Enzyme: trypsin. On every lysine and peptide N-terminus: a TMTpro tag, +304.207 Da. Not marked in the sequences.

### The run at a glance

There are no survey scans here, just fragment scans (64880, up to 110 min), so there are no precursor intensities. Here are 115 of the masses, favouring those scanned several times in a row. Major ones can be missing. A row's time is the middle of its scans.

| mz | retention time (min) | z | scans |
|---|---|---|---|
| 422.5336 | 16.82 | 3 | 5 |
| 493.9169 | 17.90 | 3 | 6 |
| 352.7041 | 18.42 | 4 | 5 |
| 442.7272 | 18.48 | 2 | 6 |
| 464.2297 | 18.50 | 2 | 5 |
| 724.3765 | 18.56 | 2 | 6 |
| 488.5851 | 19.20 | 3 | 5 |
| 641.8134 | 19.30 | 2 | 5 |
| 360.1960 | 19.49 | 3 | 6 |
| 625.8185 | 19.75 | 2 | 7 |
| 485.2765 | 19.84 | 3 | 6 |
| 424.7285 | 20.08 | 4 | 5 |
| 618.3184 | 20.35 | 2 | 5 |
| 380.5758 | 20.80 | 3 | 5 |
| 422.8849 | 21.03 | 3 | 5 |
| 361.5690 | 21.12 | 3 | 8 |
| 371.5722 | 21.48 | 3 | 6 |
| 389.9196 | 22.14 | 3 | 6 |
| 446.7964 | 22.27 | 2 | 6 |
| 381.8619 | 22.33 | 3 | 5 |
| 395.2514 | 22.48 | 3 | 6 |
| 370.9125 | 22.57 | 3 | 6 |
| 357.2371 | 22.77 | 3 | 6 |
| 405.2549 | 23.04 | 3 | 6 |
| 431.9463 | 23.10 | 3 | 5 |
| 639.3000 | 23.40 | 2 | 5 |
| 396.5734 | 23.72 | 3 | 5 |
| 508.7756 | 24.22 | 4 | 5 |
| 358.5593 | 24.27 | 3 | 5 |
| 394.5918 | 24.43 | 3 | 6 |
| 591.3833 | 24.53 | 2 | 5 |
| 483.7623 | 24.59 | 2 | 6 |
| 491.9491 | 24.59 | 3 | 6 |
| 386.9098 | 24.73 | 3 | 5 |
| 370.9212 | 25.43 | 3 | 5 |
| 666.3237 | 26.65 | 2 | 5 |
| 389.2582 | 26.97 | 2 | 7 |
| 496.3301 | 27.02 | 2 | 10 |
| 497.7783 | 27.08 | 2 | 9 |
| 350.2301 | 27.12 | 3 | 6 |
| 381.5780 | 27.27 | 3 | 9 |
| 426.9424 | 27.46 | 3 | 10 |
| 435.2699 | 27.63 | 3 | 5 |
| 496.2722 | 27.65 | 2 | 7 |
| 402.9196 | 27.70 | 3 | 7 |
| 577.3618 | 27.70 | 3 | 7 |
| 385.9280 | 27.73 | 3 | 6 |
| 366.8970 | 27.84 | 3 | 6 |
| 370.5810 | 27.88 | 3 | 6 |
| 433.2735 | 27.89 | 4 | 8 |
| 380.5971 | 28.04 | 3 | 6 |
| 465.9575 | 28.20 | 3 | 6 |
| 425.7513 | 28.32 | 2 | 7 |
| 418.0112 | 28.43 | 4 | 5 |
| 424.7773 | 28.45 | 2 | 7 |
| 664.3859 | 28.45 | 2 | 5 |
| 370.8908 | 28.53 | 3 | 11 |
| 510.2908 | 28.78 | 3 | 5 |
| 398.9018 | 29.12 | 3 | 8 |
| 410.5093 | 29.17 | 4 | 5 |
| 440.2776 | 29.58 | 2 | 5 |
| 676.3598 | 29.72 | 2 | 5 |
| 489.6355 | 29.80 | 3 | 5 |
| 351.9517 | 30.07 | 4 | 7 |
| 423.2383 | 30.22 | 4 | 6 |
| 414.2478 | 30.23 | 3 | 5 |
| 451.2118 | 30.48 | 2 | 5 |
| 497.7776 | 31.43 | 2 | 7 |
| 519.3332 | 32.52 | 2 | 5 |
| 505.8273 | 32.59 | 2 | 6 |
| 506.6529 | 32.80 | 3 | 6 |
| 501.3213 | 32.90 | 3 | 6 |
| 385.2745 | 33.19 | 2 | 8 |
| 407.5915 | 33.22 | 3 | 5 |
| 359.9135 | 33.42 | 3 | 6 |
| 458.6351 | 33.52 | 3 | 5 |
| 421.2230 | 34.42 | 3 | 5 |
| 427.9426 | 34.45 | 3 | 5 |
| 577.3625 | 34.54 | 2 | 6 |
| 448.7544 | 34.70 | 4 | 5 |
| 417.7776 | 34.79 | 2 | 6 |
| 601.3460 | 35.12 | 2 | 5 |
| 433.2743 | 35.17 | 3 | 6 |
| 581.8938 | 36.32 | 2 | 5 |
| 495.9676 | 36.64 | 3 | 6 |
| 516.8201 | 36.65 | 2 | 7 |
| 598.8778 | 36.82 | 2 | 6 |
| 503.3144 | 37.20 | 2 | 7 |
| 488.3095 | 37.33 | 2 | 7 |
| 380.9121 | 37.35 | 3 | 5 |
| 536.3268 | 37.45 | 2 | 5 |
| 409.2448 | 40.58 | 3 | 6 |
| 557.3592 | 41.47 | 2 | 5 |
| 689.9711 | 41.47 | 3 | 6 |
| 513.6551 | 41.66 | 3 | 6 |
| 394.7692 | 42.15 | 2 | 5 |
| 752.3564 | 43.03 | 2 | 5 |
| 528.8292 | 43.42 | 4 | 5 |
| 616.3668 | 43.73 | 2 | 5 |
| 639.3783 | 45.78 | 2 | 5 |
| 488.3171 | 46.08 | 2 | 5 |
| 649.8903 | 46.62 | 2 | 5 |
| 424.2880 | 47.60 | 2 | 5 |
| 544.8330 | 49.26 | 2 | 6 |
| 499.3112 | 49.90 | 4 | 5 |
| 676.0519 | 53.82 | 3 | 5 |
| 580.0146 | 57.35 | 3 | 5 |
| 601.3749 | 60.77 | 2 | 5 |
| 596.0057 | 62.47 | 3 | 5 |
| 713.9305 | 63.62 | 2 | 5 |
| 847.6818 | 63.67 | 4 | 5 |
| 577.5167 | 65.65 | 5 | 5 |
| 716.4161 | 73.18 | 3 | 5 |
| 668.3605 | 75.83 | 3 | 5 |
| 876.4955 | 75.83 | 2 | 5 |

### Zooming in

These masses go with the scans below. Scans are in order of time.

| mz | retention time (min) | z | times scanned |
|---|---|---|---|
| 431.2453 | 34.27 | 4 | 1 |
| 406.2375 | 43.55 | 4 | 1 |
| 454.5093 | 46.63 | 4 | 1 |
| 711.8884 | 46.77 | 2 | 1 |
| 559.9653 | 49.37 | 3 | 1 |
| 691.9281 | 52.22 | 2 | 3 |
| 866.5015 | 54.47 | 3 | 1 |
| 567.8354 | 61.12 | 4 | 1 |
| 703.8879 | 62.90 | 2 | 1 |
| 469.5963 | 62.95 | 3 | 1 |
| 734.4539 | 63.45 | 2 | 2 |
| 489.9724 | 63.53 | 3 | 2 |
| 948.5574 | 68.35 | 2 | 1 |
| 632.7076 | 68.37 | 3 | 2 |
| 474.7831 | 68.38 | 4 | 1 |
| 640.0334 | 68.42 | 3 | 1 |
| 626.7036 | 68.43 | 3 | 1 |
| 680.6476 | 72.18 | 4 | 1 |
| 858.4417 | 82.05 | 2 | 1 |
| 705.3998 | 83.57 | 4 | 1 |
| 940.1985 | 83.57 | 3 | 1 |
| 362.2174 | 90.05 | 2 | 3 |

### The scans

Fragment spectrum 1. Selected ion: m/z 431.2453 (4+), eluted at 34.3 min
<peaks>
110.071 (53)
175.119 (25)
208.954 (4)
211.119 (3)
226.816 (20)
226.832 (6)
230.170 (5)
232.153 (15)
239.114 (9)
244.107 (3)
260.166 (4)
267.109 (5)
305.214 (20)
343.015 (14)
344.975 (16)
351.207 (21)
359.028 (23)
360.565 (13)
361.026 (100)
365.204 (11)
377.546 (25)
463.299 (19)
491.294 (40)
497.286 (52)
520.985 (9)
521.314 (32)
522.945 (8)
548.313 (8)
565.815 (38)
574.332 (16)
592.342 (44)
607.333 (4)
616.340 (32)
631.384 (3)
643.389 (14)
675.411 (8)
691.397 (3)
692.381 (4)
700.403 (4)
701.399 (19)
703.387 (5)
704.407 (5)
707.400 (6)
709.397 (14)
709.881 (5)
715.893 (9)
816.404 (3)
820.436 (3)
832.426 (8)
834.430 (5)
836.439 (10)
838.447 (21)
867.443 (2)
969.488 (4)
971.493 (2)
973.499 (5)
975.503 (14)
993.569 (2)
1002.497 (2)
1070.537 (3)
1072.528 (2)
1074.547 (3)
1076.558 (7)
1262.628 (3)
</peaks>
Top hit: WTHEQKER
Est. probability: 90%
Matched peaks: 175.119 -> y1; 993.569 -> y5; 497.286 -> y5^2; 565.815 -> y6^2; 377.546 -> y6^3; 616.340 -> y7^2; 491.294 -> b1; 592.342 -> b2; 365.204 -> b3^2; 607.333 -> y7-18^2; 574.332 -> b2-18; 463.299 -> a1; 701.399 -> a3; 211.119 -> TH-28 internal; 239.114 -> TH internal; 267.109 -> HE internal; 110.071 -> immonium H; 305.214 -> intact tag

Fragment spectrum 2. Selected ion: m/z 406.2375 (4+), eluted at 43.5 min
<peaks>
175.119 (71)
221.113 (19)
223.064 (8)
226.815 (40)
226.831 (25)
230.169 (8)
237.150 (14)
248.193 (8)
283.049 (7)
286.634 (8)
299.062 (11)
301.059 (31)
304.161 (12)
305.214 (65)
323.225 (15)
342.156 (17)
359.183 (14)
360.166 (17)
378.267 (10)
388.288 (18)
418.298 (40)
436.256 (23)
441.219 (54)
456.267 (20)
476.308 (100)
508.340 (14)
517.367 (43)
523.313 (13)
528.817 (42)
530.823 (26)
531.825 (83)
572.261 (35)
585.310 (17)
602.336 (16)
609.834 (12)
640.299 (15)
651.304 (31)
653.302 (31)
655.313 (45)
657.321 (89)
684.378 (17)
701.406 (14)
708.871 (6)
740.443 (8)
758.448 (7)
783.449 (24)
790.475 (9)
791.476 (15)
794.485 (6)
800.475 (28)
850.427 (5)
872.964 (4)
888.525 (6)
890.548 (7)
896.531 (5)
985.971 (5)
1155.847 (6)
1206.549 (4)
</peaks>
Top hit: VKDVMHER
Est. probability: 99%
Matched peaks: 175.119 -> y1; 304.161 -> y2; 441.219 -> y3; 221.113 -> y3^2; 572.261 -> y4; 286.634 -> y4^2; 609.834 -> y7^2; 476.308 -> b3^2; 305.214 -> intact tag

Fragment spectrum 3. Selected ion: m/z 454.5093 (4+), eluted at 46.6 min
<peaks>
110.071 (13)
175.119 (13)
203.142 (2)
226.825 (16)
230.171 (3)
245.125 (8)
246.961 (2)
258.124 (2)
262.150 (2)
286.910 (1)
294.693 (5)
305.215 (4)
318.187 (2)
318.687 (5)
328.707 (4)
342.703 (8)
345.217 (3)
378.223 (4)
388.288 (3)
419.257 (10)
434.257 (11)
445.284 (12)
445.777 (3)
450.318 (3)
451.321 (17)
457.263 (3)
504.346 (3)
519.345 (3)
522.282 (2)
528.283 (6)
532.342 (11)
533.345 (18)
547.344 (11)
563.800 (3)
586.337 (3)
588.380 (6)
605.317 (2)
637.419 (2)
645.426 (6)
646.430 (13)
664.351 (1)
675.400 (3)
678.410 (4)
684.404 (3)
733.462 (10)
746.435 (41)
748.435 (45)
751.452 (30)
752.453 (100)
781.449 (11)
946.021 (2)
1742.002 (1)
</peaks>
Top hit: Q[Deamidated]LHAWNATHK
Est. probability: 99%
Matched peaks: 451.321 -> y1; 588.380 -> y2; 294.693 -> y2^2; 345.217 -> y3^2; 434.257 -> b1; 547.344 -> b2; 684.404 -> b3; 342.703 -> b3^2; 378.223 -> b4^2; 528.283 -> b6^2; 563.800 -> b7^2; 522.282 -> y6-17^2; 605.317 -> b8-18^2; 519.345 -> a2; 110.071 -> immonium H; 305.215 -> intact tag

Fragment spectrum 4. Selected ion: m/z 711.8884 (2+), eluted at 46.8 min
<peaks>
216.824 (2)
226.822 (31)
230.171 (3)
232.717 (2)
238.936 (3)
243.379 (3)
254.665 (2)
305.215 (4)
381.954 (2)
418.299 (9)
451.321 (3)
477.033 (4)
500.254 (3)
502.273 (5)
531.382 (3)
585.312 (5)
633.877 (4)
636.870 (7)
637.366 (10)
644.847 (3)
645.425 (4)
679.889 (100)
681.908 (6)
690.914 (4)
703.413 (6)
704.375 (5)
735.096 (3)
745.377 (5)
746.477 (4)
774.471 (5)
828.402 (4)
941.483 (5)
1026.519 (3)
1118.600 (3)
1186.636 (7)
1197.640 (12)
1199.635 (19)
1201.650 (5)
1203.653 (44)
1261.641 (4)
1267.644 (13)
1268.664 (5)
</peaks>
Top hit: LLNEM[Oxidation]AQQR
Est. probability: 90%
Matched peaks: 502.273 -> y4; 418.299 -> b1; 531.382 -> b2; 645.425 -> b3; 774.471 -> b4; 585.312 -> y5-64; 828.402 -> y7-64; 941.483 -> y8-64; 746.477 -> a4; 679.889 -> precursor-64^2; 305.215 -> intact tag

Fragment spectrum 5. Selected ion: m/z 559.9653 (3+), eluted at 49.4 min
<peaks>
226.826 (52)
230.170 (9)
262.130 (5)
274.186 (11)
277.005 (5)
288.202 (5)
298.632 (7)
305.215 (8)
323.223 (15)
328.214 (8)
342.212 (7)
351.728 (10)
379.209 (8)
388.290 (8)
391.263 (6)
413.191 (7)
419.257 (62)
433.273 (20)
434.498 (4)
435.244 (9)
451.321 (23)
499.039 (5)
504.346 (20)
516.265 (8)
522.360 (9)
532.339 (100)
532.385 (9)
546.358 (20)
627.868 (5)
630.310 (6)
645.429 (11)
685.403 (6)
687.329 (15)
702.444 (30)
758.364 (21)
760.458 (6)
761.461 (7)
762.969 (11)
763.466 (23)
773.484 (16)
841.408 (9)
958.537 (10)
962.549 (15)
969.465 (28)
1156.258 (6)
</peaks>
Top hit: NIIGAM[Oxidation]AGNHGFR
Est. probability: 99%
Matched peaks: 379.209 -> y3; 516.265 -> y4; 630.310 -> y5; 687.329 -> y6; 758.364 -> y7; 419.257 -> b1; 532.339 -> b2; 645.429 -> b3; 702.444 -> b4; 773.484 -> b5; 841.408 -> y8-64; 969.465 -> y10-64; 391.263 -> a1; 504.346 -> a2; 305.215 -> intact tag

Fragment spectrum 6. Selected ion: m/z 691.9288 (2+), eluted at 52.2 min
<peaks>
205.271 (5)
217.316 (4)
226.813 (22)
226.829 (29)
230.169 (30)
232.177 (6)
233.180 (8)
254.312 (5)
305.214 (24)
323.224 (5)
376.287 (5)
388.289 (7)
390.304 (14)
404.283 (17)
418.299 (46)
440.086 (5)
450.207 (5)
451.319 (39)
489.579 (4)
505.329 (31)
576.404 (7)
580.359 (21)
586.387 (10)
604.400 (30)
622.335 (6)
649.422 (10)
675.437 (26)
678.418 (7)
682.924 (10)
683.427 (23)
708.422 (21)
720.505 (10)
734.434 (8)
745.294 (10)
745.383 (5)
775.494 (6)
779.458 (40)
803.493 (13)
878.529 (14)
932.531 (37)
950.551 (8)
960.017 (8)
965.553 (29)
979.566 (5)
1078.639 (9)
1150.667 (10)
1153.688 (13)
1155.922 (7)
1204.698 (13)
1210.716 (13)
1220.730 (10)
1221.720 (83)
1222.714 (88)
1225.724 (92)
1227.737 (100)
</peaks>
Top hit: LSVAQQ[Deamidated]K
Est. probability: 99%
Matched peaks: 451.319 -> y1; 580.359 -> y2; 708.422 -> y3; 779.458 -> y4; 878.529 -> y5; 965.553 -> y6; 418.299 -> b1; 505.329 -> b2; 604.400 -> b3; 675.437 -> b4; 803.493 -> b5; 932.531 -> b6; 586.387 -> b3-18; 390.304 -> a1; 576.404 -> a3; 775.494 -> a5; 682.924 -> precursor-18^2; 305.214 -> intact tag

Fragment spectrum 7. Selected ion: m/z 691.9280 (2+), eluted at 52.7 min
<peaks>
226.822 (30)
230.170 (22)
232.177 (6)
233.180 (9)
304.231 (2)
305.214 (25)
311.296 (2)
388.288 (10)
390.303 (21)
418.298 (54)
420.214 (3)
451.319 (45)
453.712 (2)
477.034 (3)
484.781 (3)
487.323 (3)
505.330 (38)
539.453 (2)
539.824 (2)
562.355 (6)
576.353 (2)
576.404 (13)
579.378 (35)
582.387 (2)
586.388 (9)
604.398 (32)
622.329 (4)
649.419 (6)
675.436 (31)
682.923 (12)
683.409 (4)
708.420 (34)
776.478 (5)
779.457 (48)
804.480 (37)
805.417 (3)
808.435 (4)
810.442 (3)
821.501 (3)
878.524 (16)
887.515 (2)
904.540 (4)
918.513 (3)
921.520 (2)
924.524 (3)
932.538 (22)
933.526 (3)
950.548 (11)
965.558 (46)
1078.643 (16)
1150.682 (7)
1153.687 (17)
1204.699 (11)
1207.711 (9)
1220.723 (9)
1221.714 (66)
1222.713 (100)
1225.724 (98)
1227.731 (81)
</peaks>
Same precursor as scan 6 and at about the same time. A modification may sit on another residue here, which would move the fragments between the two sites. Shared peaks include scan 6's b3, b4, b6, y1, y3, y4, y5 and y6.
Top hit: LSVAQ[Deamidated]QK
Est. probability: 99%
Matched peaks: 451.319 -> y1; 579.378 -> y2; 708.420 -> y3; 779.457 -> y4; 878.524 -> y5; 965.558 -> y6; 418.298 -> b1; 505.330 -> b2; 604.398 -> b3; 675.436 -> b4; 804.480 -> b5; 932.538 -> b6; 562.355 -> y2-17; 487.323 -> b2-18; 586.388 -> b3-18; 390.303 -> a1; 576.404 -> a3; 776.478 -> a5; 904.540 -> a6; 682.923 -> precursor-18^2; 683.409 -> precursor-17^2; 305.214 -> intact tag

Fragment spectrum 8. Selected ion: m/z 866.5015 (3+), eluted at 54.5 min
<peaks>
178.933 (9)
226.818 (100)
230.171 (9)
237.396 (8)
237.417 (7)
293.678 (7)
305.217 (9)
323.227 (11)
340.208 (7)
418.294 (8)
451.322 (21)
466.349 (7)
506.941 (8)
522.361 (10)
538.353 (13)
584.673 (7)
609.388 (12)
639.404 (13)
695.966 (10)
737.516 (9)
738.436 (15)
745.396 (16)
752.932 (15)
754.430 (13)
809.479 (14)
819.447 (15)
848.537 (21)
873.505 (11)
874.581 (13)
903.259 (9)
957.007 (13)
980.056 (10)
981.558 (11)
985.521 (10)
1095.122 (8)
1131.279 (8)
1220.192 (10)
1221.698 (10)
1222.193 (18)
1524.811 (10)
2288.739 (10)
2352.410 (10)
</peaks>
Top hit: KHPQQEFLQVDTSK
Est. probability: 99%
Matched peaks: 451.322 -> y1; 538.353 -> y2; 639.404 -> y3; 754.430 -> y4; 981.558 -> y6; 737.516 -> b1; 874.581 -> b2; 980.056 -> b11^2; 305.217 -> intact tag

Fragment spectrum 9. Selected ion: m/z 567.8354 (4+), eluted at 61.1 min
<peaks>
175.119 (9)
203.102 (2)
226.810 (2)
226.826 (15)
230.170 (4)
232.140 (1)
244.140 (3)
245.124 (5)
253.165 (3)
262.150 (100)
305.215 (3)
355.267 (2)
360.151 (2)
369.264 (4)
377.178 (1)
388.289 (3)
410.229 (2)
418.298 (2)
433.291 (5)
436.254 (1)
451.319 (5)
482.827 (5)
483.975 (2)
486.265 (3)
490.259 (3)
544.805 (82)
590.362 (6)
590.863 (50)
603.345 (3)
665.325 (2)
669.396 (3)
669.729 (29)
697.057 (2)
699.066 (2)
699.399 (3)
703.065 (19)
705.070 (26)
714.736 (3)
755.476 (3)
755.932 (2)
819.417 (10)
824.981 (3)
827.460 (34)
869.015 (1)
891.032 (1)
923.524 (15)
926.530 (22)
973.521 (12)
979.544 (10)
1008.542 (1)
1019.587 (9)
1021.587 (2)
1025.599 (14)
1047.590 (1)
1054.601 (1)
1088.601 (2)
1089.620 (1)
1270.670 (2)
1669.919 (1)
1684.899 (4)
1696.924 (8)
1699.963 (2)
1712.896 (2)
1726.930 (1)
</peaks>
Top hit: KQVTDLRSELLDSR
Est. probability: 99%
Matched peaks: 175.119 -> y1; 262.150 -> y2; 377.178 -> y3; 490.259 -> y4; 603.345 -> y5; 819.417 -> y7; 1088.601 -> y9; 544.805 -> y9^2; 369.264 -> b1^2; 433.291 -> b2^2; 482.827 -> b3^2; 590.863 -> b5^2; 483.975 -> b7^3; 669.729 -> b12^3; 1047.590 -> b13^2; 244.140 -> y2-18; 245.124 -> y2-17; 360.151 -> y3-17; 824.981 -> b9-17^2; 486.265 -> TDLR internal; 305.215 -> intact tag

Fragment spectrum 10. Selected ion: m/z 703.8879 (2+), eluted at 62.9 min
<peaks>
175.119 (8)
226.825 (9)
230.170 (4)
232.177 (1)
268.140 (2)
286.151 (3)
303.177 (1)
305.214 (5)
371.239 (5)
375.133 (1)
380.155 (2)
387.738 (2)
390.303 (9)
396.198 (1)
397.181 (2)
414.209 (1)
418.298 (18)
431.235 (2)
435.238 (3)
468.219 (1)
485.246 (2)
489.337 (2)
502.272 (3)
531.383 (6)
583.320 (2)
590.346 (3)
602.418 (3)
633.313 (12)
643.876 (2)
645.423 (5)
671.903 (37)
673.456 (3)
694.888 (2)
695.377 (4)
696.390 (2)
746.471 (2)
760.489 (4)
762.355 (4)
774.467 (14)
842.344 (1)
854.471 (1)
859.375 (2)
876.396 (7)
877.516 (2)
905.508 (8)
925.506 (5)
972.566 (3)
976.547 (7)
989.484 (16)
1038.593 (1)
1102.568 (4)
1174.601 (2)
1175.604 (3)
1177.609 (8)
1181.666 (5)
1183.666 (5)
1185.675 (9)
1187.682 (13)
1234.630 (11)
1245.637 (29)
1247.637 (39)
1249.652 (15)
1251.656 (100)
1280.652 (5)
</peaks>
Against scan 4, the neutral mass is about 16.00 Da lighter. Recurring here: scan 4's b1, b2, b3, b4 and y4.
Top hit: LLNEMAQQR
Est. probability: 99%
Matched peaks: 175.119 -> y1; 303.177 -> y2; 431.235 -> y3; 502.272 -> y4; 633.313 -> y5; 762.355 -> y6; 876.396 -> y7; 989.484 -> y8; 418.298 -> b1; 531.383 -> b2; 645.423 -> b3; 774.467 -> b4; 905.508 -> b5; 976.547 -> b6; 286.151 -> y2-17; 414.209 -> y3-17; 485.246 -> y4-17; 859.375 -> y7-17; 390.303 -> a1; 746.471 -> a4; 877.516 -> a5; 694.888 -> precursor-18^2; 695.377 -> precursor-17^2; 375.133 -> NEM internal; 305.214 -> intact tag
Further peaks fit a co-eluting peptide: IALASPDM[Oxidation]IR [z=2] - 435.238 -> y3; 489.337 -> b2; 602.418 -> b3; 673.456 -> b4; 760.489 -> b5; 972.566 -> b7

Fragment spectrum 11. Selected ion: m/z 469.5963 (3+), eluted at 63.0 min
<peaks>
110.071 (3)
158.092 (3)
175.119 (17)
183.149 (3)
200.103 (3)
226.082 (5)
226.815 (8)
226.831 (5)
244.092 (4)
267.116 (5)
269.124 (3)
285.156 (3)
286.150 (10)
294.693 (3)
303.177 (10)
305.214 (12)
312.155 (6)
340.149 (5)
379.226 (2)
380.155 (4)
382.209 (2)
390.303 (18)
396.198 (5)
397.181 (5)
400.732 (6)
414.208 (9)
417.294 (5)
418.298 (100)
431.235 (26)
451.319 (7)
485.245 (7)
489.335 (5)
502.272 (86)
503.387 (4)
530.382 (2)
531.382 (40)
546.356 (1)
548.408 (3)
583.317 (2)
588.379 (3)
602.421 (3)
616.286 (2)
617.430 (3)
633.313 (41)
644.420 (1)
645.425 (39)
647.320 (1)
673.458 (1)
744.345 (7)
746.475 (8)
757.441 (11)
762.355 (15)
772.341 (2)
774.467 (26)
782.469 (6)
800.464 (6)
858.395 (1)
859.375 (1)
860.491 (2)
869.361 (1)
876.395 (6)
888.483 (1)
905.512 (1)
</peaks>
Same neutral mass as scan 10, in a different charge state and at about the same time. Shared peaks include scan 10's b5, y1, y2, y3, y4, y5, y6 and y7.
Top hit: LLNEMAQQR
Est. probability: 99%
Matched peaks: 175.119 -> y1; 303.177 -> y2; 431.235 -> y3; 502.272 -> y4; 633.313 -> y5; 762.355 -> y6; 876.395 -> y7; 418.298 -> b1; 531.382 -> b2; 645.425 -> b3; 774.467 -> b4; 905.512 -> b5; 158.092 -> y1-17; 286.150 -> y2-17; 414.208 -> y3-17; 485.245 -> y4-17; 616.286 -> y5-17; 744.345 -> y6-18; 858.395 -> y7-18; 859.375 -> y7-17; 757.441 -> b4-17; 888.483 -> b5-17; 390.303 -> a1; 503.387 -> a2; 617.430 -> a3; 746.475 -> a4; 200.103 -> AQ internal; 226.082 -> NE-18 internal; 244.092 -> NE internal; 305.214 -> intact tag

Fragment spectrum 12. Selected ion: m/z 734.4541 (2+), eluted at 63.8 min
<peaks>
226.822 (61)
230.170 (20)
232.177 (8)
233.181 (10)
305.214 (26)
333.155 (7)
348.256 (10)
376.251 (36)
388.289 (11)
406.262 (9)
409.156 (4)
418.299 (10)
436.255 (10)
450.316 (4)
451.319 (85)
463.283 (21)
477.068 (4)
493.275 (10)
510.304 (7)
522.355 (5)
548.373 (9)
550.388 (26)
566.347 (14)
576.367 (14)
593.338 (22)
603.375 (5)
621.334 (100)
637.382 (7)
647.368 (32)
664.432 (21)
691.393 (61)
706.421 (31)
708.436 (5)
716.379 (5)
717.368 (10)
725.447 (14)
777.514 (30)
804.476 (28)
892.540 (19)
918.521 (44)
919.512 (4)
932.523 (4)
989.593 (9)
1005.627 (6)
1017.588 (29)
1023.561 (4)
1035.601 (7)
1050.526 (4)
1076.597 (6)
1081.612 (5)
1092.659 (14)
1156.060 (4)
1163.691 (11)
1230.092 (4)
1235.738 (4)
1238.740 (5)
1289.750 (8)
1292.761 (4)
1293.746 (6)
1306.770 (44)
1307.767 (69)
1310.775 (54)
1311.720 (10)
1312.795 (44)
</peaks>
Top hit: ASIDLNVK
Est. probability: 99%
Matched peaks: 451.319 -> y1; 550.388 -> y2; 664.432 -> y3; 777.514 -> y4; 892.540 -> y5; 1005.627 -> y6; 1092.659 -> y7; 376.251 -> b1; 463.283 -> b2; 576.367 -> b3; 691.393 -> b4; 804.476 -> b5; 918.521 -> b6; 1017.588 -> b7; 348.256 -> a1; 548.373 -> a3; 989.593 -> a7; 725.447 -> precursor-18^2; 305.214 -> intact tag

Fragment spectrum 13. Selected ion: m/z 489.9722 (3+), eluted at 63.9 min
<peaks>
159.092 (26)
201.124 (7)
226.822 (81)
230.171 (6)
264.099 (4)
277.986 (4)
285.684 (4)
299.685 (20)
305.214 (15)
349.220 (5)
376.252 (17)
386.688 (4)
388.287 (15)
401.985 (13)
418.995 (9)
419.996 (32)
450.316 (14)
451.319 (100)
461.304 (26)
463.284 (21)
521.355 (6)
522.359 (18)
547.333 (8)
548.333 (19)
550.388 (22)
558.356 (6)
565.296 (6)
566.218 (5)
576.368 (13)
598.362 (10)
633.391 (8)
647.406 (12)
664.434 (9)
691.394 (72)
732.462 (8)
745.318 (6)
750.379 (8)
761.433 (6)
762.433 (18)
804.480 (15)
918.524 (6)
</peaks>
Same neutral mass as scan 12, in a different charge state and at about the same time. The peaks in common include scan 12's b2, b3, b4, b5, b6, y1, y2 and y3.
Top hit: ASIDLNVK
Est. probability: 99%
Matched peaks: 451.319 -> y1; 550.388 -> y2; 664.434 -> y3; 376.252 -> b1; 463.284 -> b2; 576.368 -> b3; 691.394 -> b4; 804.480 -> b5; 918.524 -> b6; 647.406 -> y3-17; 558.356 -> b3-18; 201.124 -> SI internal; 305.214 -> intact tag

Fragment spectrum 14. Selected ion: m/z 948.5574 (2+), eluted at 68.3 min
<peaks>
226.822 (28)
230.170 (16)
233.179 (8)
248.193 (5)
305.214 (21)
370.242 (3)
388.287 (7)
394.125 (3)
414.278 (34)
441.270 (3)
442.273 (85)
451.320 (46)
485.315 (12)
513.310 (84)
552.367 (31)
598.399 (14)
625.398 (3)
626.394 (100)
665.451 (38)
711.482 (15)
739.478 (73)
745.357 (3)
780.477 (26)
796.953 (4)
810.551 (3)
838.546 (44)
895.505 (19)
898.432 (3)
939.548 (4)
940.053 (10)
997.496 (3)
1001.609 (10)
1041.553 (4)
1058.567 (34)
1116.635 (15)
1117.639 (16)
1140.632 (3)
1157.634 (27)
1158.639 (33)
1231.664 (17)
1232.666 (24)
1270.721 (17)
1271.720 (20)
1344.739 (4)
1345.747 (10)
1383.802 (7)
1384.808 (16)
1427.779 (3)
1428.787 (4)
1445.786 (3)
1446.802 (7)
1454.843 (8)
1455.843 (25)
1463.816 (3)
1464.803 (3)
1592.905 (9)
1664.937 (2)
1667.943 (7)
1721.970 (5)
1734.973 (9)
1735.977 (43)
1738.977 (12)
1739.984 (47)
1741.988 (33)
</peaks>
Top hit: HALIVYDDLTK
Est. probability: 99%
Matched peaks: 451.320 -> y1; 552.367 -> y2; 665.451 -> y3; 780.477 -> y4; 895.505 -> y5; 1058.567 -> y6; 1157.634 -> y7; 1270.721 -> y8; 1383.802 -> y9; 1454.843 -> y10; 442.273 -> b1; 513.310 -> b2; 626.394 -> b3; 739.478 -> b4; 838.546 -> b5; 1001.609 -> b6; 1116.635 -> b7; 1231.664 -> b8; 1344.739 -> b9; 1445.786 -> b10; 1427.779 -> b10-18; 414.278 -> a1; 485.315 -> a2; 598.399 -> a3; 711.482 -> a4; 810.551 -> a5; 939.548 -> precursor-18^2; 394.125 -> YDD internal; 305.214 -> intact tag; 1117.639 -> b7 13C; 1158.639 -> y7 13C; 1232.666 -> b8 13C; 1271.720 -> y8 13C; 1428.787 -> b10-18 13C

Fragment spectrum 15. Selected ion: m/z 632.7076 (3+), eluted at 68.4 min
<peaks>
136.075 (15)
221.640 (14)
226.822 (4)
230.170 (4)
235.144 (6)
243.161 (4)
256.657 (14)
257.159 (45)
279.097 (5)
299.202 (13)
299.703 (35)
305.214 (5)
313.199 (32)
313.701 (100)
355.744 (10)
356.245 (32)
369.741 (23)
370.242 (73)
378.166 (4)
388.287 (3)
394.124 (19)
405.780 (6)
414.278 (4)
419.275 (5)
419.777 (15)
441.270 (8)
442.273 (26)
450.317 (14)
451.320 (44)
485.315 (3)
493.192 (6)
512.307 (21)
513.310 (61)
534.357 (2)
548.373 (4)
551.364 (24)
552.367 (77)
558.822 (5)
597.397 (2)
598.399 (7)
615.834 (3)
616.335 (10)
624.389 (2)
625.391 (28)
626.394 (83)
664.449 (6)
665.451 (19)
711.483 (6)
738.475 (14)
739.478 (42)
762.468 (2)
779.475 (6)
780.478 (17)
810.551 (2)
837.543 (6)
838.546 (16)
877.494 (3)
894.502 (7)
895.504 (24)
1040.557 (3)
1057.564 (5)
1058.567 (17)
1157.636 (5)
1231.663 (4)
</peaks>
The same neutral mass as scan 14, in a different charge state and at about the same time. Recurring here: scan 14's b8, y1, y2, y3, y4, y5, y6 and y7.
Top hit: HALIVYDDLTK
Est. probability: 99%
Matched peaks: 451.320 -> y1; 552.367 -> y2; 665.451 -> y3; 780.478 -> y4; 895.504 -> y5; 1058.567 -> y6; 1157.636 -> y7; 442.273 -> b1; 221.640 -> b1^2; 513.310 -> b2; 257.159 -> b2^2; 626.394 -> b3; 313.701 -> b3^2; 739.478 -> b4; 370.242 -> b4^2; 838.546 -> b5; 419.777 -> b5^2; 558.822 -> b7^2; 1231.663 -> b8; 616.335 -> b8^2; 534.357 -> y2-18; 762.468 -> y4-18; 877.494 -> y5-18; 1040.557 -> y6-18; 414.278 -> a1; 485.315 -> a2; 598.399 -> a3; 711.483 -> a4; 810.551 -> a5; 279.097 -> YD internal; 378.166 -> VYD internal; 394.124 -> YDD internal; 493.192 -> VYDD internal; 136.075 -> immonium Y; 305.214 -> intact tag

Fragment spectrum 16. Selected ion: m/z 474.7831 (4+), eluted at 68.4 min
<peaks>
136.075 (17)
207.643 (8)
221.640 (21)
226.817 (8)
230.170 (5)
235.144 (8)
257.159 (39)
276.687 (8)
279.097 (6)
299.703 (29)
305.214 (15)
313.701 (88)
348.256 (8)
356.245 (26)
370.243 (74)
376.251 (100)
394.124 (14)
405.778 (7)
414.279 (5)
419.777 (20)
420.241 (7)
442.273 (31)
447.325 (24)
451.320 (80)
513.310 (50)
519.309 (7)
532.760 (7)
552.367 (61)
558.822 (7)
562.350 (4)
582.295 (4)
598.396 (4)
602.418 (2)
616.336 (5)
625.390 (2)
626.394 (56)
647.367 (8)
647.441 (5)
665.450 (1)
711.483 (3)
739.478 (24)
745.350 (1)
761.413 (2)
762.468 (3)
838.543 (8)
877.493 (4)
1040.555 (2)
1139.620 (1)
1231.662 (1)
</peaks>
Same neutral mass as scan 15, in a different charge state and at about the same time. Shared peaks include scan 15's b5, b5^2, b7^2, b8, b8^2, y1, y2 and y3.
Top hit: HALIVYDDLTK
Est. probability: 99%
Matched peaks: 451.320 -> y1; 552.367 -> y2; 276.687 -> y2^2; 665.450 -> y3; 442.273 -> b1; 221.640 -> b1^2; 513.310 -> b2; 257.159 -> b2^2; 626.394 -> b3; 313.701 -> b3^2; 739.478 -> b4; 370.243 -> b4^2; 838.543 -> b5; 419.777 -> b5^2; 558.822 -> b7^2; 1231.662 -> b8; 616.336 -> b8^2; 647.441 -> y3-18; 762.468 -> y4-18; 877.493 -> y5-18; 1040.555 -> y6-18; 1139.620 -> y7-18; 414.279 -> a1; 598.396 -> a3; 711.483 -> a4; 279.097 -> YD internal; 394.124 -> YDD internal; 136.075 -> immonium Y; 305.214 -> intact tag

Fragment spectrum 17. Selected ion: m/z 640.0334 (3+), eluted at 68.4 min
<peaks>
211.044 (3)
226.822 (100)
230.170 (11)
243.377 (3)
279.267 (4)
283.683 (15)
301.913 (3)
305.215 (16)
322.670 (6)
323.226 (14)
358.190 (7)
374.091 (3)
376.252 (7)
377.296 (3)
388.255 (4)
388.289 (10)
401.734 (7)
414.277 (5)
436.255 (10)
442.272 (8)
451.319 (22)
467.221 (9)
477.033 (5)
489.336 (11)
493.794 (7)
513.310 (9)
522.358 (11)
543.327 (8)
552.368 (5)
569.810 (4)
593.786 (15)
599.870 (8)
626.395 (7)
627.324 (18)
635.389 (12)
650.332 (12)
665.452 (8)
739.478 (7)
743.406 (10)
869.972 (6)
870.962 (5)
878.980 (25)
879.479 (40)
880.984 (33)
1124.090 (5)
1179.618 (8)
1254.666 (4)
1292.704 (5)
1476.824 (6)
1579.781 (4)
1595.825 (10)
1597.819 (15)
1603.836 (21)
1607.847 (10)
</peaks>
Relative to scan 16, the neutral mass is about 21.98 Da heavier. Recurring here: scan 16's b1, b2, b3, b4, y1, y2 and y3. Moved by the same mass, divided by the ion's charge: scan 16's b8^2 to 627.324.
Top hit: HALIVYDDLTK with a sodium ion in place of a proton (+21.982 Da); the site is not settled
Est. probability: 90%
Matched peaks: 451.319 -> y1; 552.368 -> y2; 665.452 -> y3; 401.734 -> y4^2; 1179.618 -> y7; 1292.704 -> y8; 1476.824 -> y10; 442.272 -> b1; 513.310 -> b2; 626.395 -> b3; 739.478 -> b4; 627.324 -> b8^2; 414.277 -> a1; 305.215 -> intact tag

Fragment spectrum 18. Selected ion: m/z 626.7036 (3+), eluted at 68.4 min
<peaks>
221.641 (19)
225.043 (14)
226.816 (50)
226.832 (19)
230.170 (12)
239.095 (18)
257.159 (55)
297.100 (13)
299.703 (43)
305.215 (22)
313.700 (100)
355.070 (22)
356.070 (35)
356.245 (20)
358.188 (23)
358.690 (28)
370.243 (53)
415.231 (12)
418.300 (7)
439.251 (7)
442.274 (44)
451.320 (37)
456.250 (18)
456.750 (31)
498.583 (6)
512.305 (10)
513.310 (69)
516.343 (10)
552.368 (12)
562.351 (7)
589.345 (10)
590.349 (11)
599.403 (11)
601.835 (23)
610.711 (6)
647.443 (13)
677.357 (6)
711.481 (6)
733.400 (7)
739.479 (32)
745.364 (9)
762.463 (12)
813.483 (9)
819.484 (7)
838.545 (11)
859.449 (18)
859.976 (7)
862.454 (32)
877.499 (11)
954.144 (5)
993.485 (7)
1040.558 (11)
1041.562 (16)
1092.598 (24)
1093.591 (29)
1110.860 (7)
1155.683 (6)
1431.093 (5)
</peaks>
Top hit: HALIVYDDLT[Dehydrated]K
Est. probability: 40%
Lower-ranked matches: HALIVYDD[Dehydrated]LTK, probability 35%
Too few site-determining ions to place the modification firmly.
Matched peaks, taking the likeliest candidate: 451.320 -> y1; 647.443 -> y3; 762.463 -> y4; 877.499 -> y5; 439.251 -> y5^2; 1040.558 -> y6; 442.274 -> b1; 221.641 -> b1^2; 513.310 -> b2; 257.159 -> b2^2; 313.700 -> b3^2; 739.479 -> b4; 370.243 -> b4^2; 838.545 -> b5; 516.343 -> y2-18; 711.481 -> a4; 305.215 -> intact tag

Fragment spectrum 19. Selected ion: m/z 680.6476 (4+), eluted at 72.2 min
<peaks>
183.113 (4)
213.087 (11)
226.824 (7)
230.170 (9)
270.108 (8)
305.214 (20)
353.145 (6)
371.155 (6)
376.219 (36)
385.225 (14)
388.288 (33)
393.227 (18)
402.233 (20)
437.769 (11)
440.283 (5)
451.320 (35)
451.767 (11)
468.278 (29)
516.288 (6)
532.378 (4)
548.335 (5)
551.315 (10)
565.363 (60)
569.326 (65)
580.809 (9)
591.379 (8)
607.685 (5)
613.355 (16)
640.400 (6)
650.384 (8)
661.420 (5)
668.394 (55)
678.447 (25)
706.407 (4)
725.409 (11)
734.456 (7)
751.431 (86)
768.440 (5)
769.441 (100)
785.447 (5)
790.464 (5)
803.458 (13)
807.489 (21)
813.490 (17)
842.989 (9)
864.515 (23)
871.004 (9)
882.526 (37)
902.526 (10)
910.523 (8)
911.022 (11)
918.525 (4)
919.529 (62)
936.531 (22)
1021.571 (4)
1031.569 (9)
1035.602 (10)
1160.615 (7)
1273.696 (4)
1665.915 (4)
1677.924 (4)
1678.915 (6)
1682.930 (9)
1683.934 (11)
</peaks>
Top hit: YTVTLPDGTKVEELNK
Est. probability: 99%
Matched peaks: 451.320 -> y1; 565.363 -> y2; 678.447 -> y3; 807.489 -> y4; 936.531 -> y5; 1035.602 -> y6; 734.456 -> y7^2; 813.490 -> y9^2; 871.004 -> y10^2; 919.529 -> y11^2; 613.355 -> y11^3; 751.431 -> y15^3; 468.278 -> b1; 569.326 -> b2; 668.394 -> b3; 769.441 -> b4; 882.526 -> b5; 842.989 -> b10^2; 1021.571 -> b13^2; 548.335 -> y2-17; 661.420 -> y3-17; 790.464 -> y4-17; 918.525 -> y5-18; 910.523 -> y11-18^2; 911.022 -> y11-17^2; 551.315 -> b2-18; 650.384 -> b3-18; 864.515 -> b5-18; 440.283 -> a1; 640.400 -> a3; 213.087 -> PD internal; 270.108 -> PDG internal; 371.155 -> PDGT internal; 532.378 -> KV internal; 591.379 -> GTK internal; 706.407 -> DGTK internal; 803.458 -> PDGTK internal; 902.526 -> PDGTKV internal; 305.214 -> intact tag

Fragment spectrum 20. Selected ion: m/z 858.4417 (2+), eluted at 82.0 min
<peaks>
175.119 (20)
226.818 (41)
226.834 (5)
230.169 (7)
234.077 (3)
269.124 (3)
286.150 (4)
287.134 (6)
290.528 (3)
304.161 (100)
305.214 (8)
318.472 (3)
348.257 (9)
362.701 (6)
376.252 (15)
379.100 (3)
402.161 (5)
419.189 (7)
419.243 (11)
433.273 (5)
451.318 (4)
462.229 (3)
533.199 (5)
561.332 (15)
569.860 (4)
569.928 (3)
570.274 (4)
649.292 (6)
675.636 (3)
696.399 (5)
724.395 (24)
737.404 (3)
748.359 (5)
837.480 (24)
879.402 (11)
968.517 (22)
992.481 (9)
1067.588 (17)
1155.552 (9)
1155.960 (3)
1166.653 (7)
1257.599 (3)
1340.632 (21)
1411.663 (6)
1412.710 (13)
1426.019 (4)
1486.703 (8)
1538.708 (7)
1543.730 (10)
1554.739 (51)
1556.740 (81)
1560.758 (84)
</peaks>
Top hit: AGQYLMVVMDER
Est. probability: 99%
Matched peaks: 175.119 -> y1; 304.161 -> y2; 419.189 -> y3; 649.292 -> y5; 748.359 -> y6; 879.402 -> y7; 992.481 -> y8; 1155.552 -> y9; 1340.632 -> y11; 376.252 -> b1; 433.273 -> b2; 561.332 -> b3; 724.395 -> b4; 837.480 -> b5; 968.517 -> b6; 1067.588 -> b7; 1166.653 -> b8; 1412.710 -> b10; 286.150 -> y2-18; 287.134 -> y2-17; 402.161 -> y3-17; 533.199 -> y4-17; 348.257 -> a1; 696.399 -> a4; 305.214 -> intact tag

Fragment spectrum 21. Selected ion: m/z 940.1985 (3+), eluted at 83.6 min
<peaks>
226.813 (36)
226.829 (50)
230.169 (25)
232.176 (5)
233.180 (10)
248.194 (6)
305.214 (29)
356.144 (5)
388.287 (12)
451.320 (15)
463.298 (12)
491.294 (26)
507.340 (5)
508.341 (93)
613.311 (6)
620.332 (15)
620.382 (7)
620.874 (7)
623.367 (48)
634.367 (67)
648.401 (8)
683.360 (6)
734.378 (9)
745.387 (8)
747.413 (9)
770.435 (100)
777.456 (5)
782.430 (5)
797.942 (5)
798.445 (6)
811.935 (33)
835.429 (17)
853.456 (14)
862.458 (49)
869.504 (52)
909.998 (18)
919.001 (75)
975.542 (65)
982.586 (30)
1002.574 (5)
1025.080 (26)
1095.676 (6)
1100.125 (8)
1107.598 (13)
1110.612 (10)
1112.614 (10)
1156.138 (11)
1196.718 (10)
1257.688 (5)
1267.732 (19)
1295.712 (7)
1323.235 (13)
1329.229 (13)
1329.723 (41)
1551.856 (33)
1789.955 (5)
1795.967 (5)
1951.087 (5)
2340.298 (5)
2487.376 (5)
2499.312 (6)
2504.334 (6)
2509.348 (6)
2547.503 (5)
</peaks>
Top hit: WENTKPEETLLVFDGK
Est. probability: 99%
Matched peaks: 451.320 -> y1; 508.341 -> y2; 623.367 -> y3; 770.435 -> y4; 869.504 -> y5; 982.586 -> y6; 1095.676 -> y7; 1196.718 -> y8; 1551.856 -> y11; 1100.125 -> y14^2; 491.294 -> b1; 620.332 -> b2; 734.378 -> b3; 835.429 -> b4; 1267.732 -> b5; 634.367 -> b5^2; 747.413 -> b7^2; 811.935 -> b8^2; 862.458 -> b9^2; 919.001 -> b10^2; 975.542 -> b11^2; 1025.080 -> b12^2; 853.456 -> b9-18^2; 909.998 -> b10-18^2; 463.298 -> a1; 356.144 -> PEE internal; 648.401 -> NTK internal; 683.360 -> PEETLL internal; 305.214 -> intact tag

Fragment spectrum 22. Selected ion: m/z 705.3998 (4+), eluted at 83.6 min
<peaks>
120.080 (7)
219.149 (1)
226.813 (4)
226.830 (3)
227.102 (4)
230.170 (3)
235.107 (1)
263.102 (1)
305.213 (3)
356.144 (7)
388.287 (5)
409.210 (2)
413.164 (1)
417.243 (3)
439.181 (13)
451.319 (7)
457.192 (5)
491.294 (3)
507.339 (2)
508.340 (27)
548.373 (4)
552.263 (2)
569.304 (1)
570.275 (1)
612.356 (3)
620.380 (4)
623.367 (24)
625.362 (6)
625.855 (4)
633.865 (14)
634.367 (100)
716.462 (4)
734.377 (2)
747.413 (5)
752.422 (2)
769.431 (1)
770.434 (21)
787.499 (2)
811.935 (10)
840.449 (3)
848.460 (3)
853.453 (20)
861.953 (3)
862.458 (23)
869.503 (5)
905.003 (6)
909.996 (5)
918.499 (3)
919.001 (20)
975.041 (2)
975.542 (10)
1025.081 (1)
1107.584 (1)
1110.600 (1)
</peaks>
The same neutral mass as scan 21, at another charge and at about the same time. Shared peaks include scan 21's b10^2, b11^2, b12^2, y1, y2, y3, y4 and y5.
Top hit: WENTKPEETLLVFDGK
Est. probability: 99%
Matched peaks: 451.319 -> y1; 508.340 -> y2; 623.367 -> y3; 770.434 -> y4; 869.503 -> y5; 491.294 -> b1; 734.377 -> b3; 634.367 -> b5^2; 747.413 -> b7^2; 811.935 -> b8^2; 862.458 -> b9^2; 919.001 -> b10^2; 975.542 -> b11^2; 1025.081 -> b12^2; 752.422 -> y4-18; 625.362 -> b5-18^2; 625.855 -> b5-17^2; 853.453 -> b9-18^2; 909.996 -> b10-18^2; 227.102 -> PE internal; 235.107 -> FD-28 internal; 263.102 -> FD internal; 356.144 -> PEE internal; 457.192 -> PEET internal; 570.275 -> PEETL internal; 120.080 -> immonium F; 305.213 -> intact tag

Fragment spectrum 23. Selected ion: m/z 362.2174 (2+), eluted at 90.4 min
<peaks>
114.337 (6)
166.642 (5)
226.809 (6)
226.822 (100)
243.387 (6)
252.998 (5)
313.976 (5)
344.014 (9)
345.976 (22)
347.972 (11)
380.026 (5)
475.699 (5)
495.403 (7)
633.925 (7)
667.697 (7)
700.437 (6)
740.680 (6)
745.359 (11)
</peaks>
Top hit: unidentified

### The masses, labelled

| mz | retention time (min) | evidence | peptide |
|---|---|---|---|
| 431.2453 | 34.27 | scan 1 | WTHEQKER |
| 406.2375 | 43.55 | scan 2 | VKDVMHER |
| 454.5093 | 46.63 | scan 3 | Q[Deamidated]LHAWNATHK |
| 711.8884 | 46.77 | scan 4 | LLNEM[Oxidation]AQQR |
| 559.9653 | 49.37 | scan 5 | NIIGAM[Oxidation]AGNHGFR |
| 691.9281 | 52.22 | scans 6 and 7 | LSVAQ[Deamidated]QK |
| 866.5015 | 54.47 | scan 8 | KHPQQEFLQVDTSK |
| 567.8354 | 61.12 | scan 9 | KQVTDLRSELLDSR |
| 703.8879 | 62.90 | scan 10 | LLNEMAQQR |
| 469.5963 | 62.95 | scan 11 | LLNEMAQQR |
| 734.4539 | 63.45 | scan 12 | ASIDLNVK |
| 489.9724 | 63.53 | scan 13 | ASIDLNVK |
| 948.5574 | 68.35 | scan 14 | HALIVYDDLTK |
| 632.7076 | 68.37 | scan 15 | HALIVYDDLTK |
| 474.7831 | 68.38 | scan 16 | HALIVYDDLTK |
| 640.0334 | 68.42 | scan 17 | HALIVYDDLTK with a sodium ion in place of a proton (+21.982 Da) (unlocalised) |
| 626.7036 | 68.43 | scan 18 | HALIVYDDLT[Dehydrated]K (only a guess) |
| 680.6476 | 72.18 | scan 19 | YTVTLPDGTKVEELNK |
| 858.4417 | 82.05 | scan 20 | AGQYLMVVMDER |
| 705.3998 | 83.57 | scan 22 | WENTKPEETLLVFDGK |
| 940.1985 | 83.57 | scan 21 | WENTKPEETLLVFDGK |
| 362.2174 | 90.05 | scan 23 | unknown |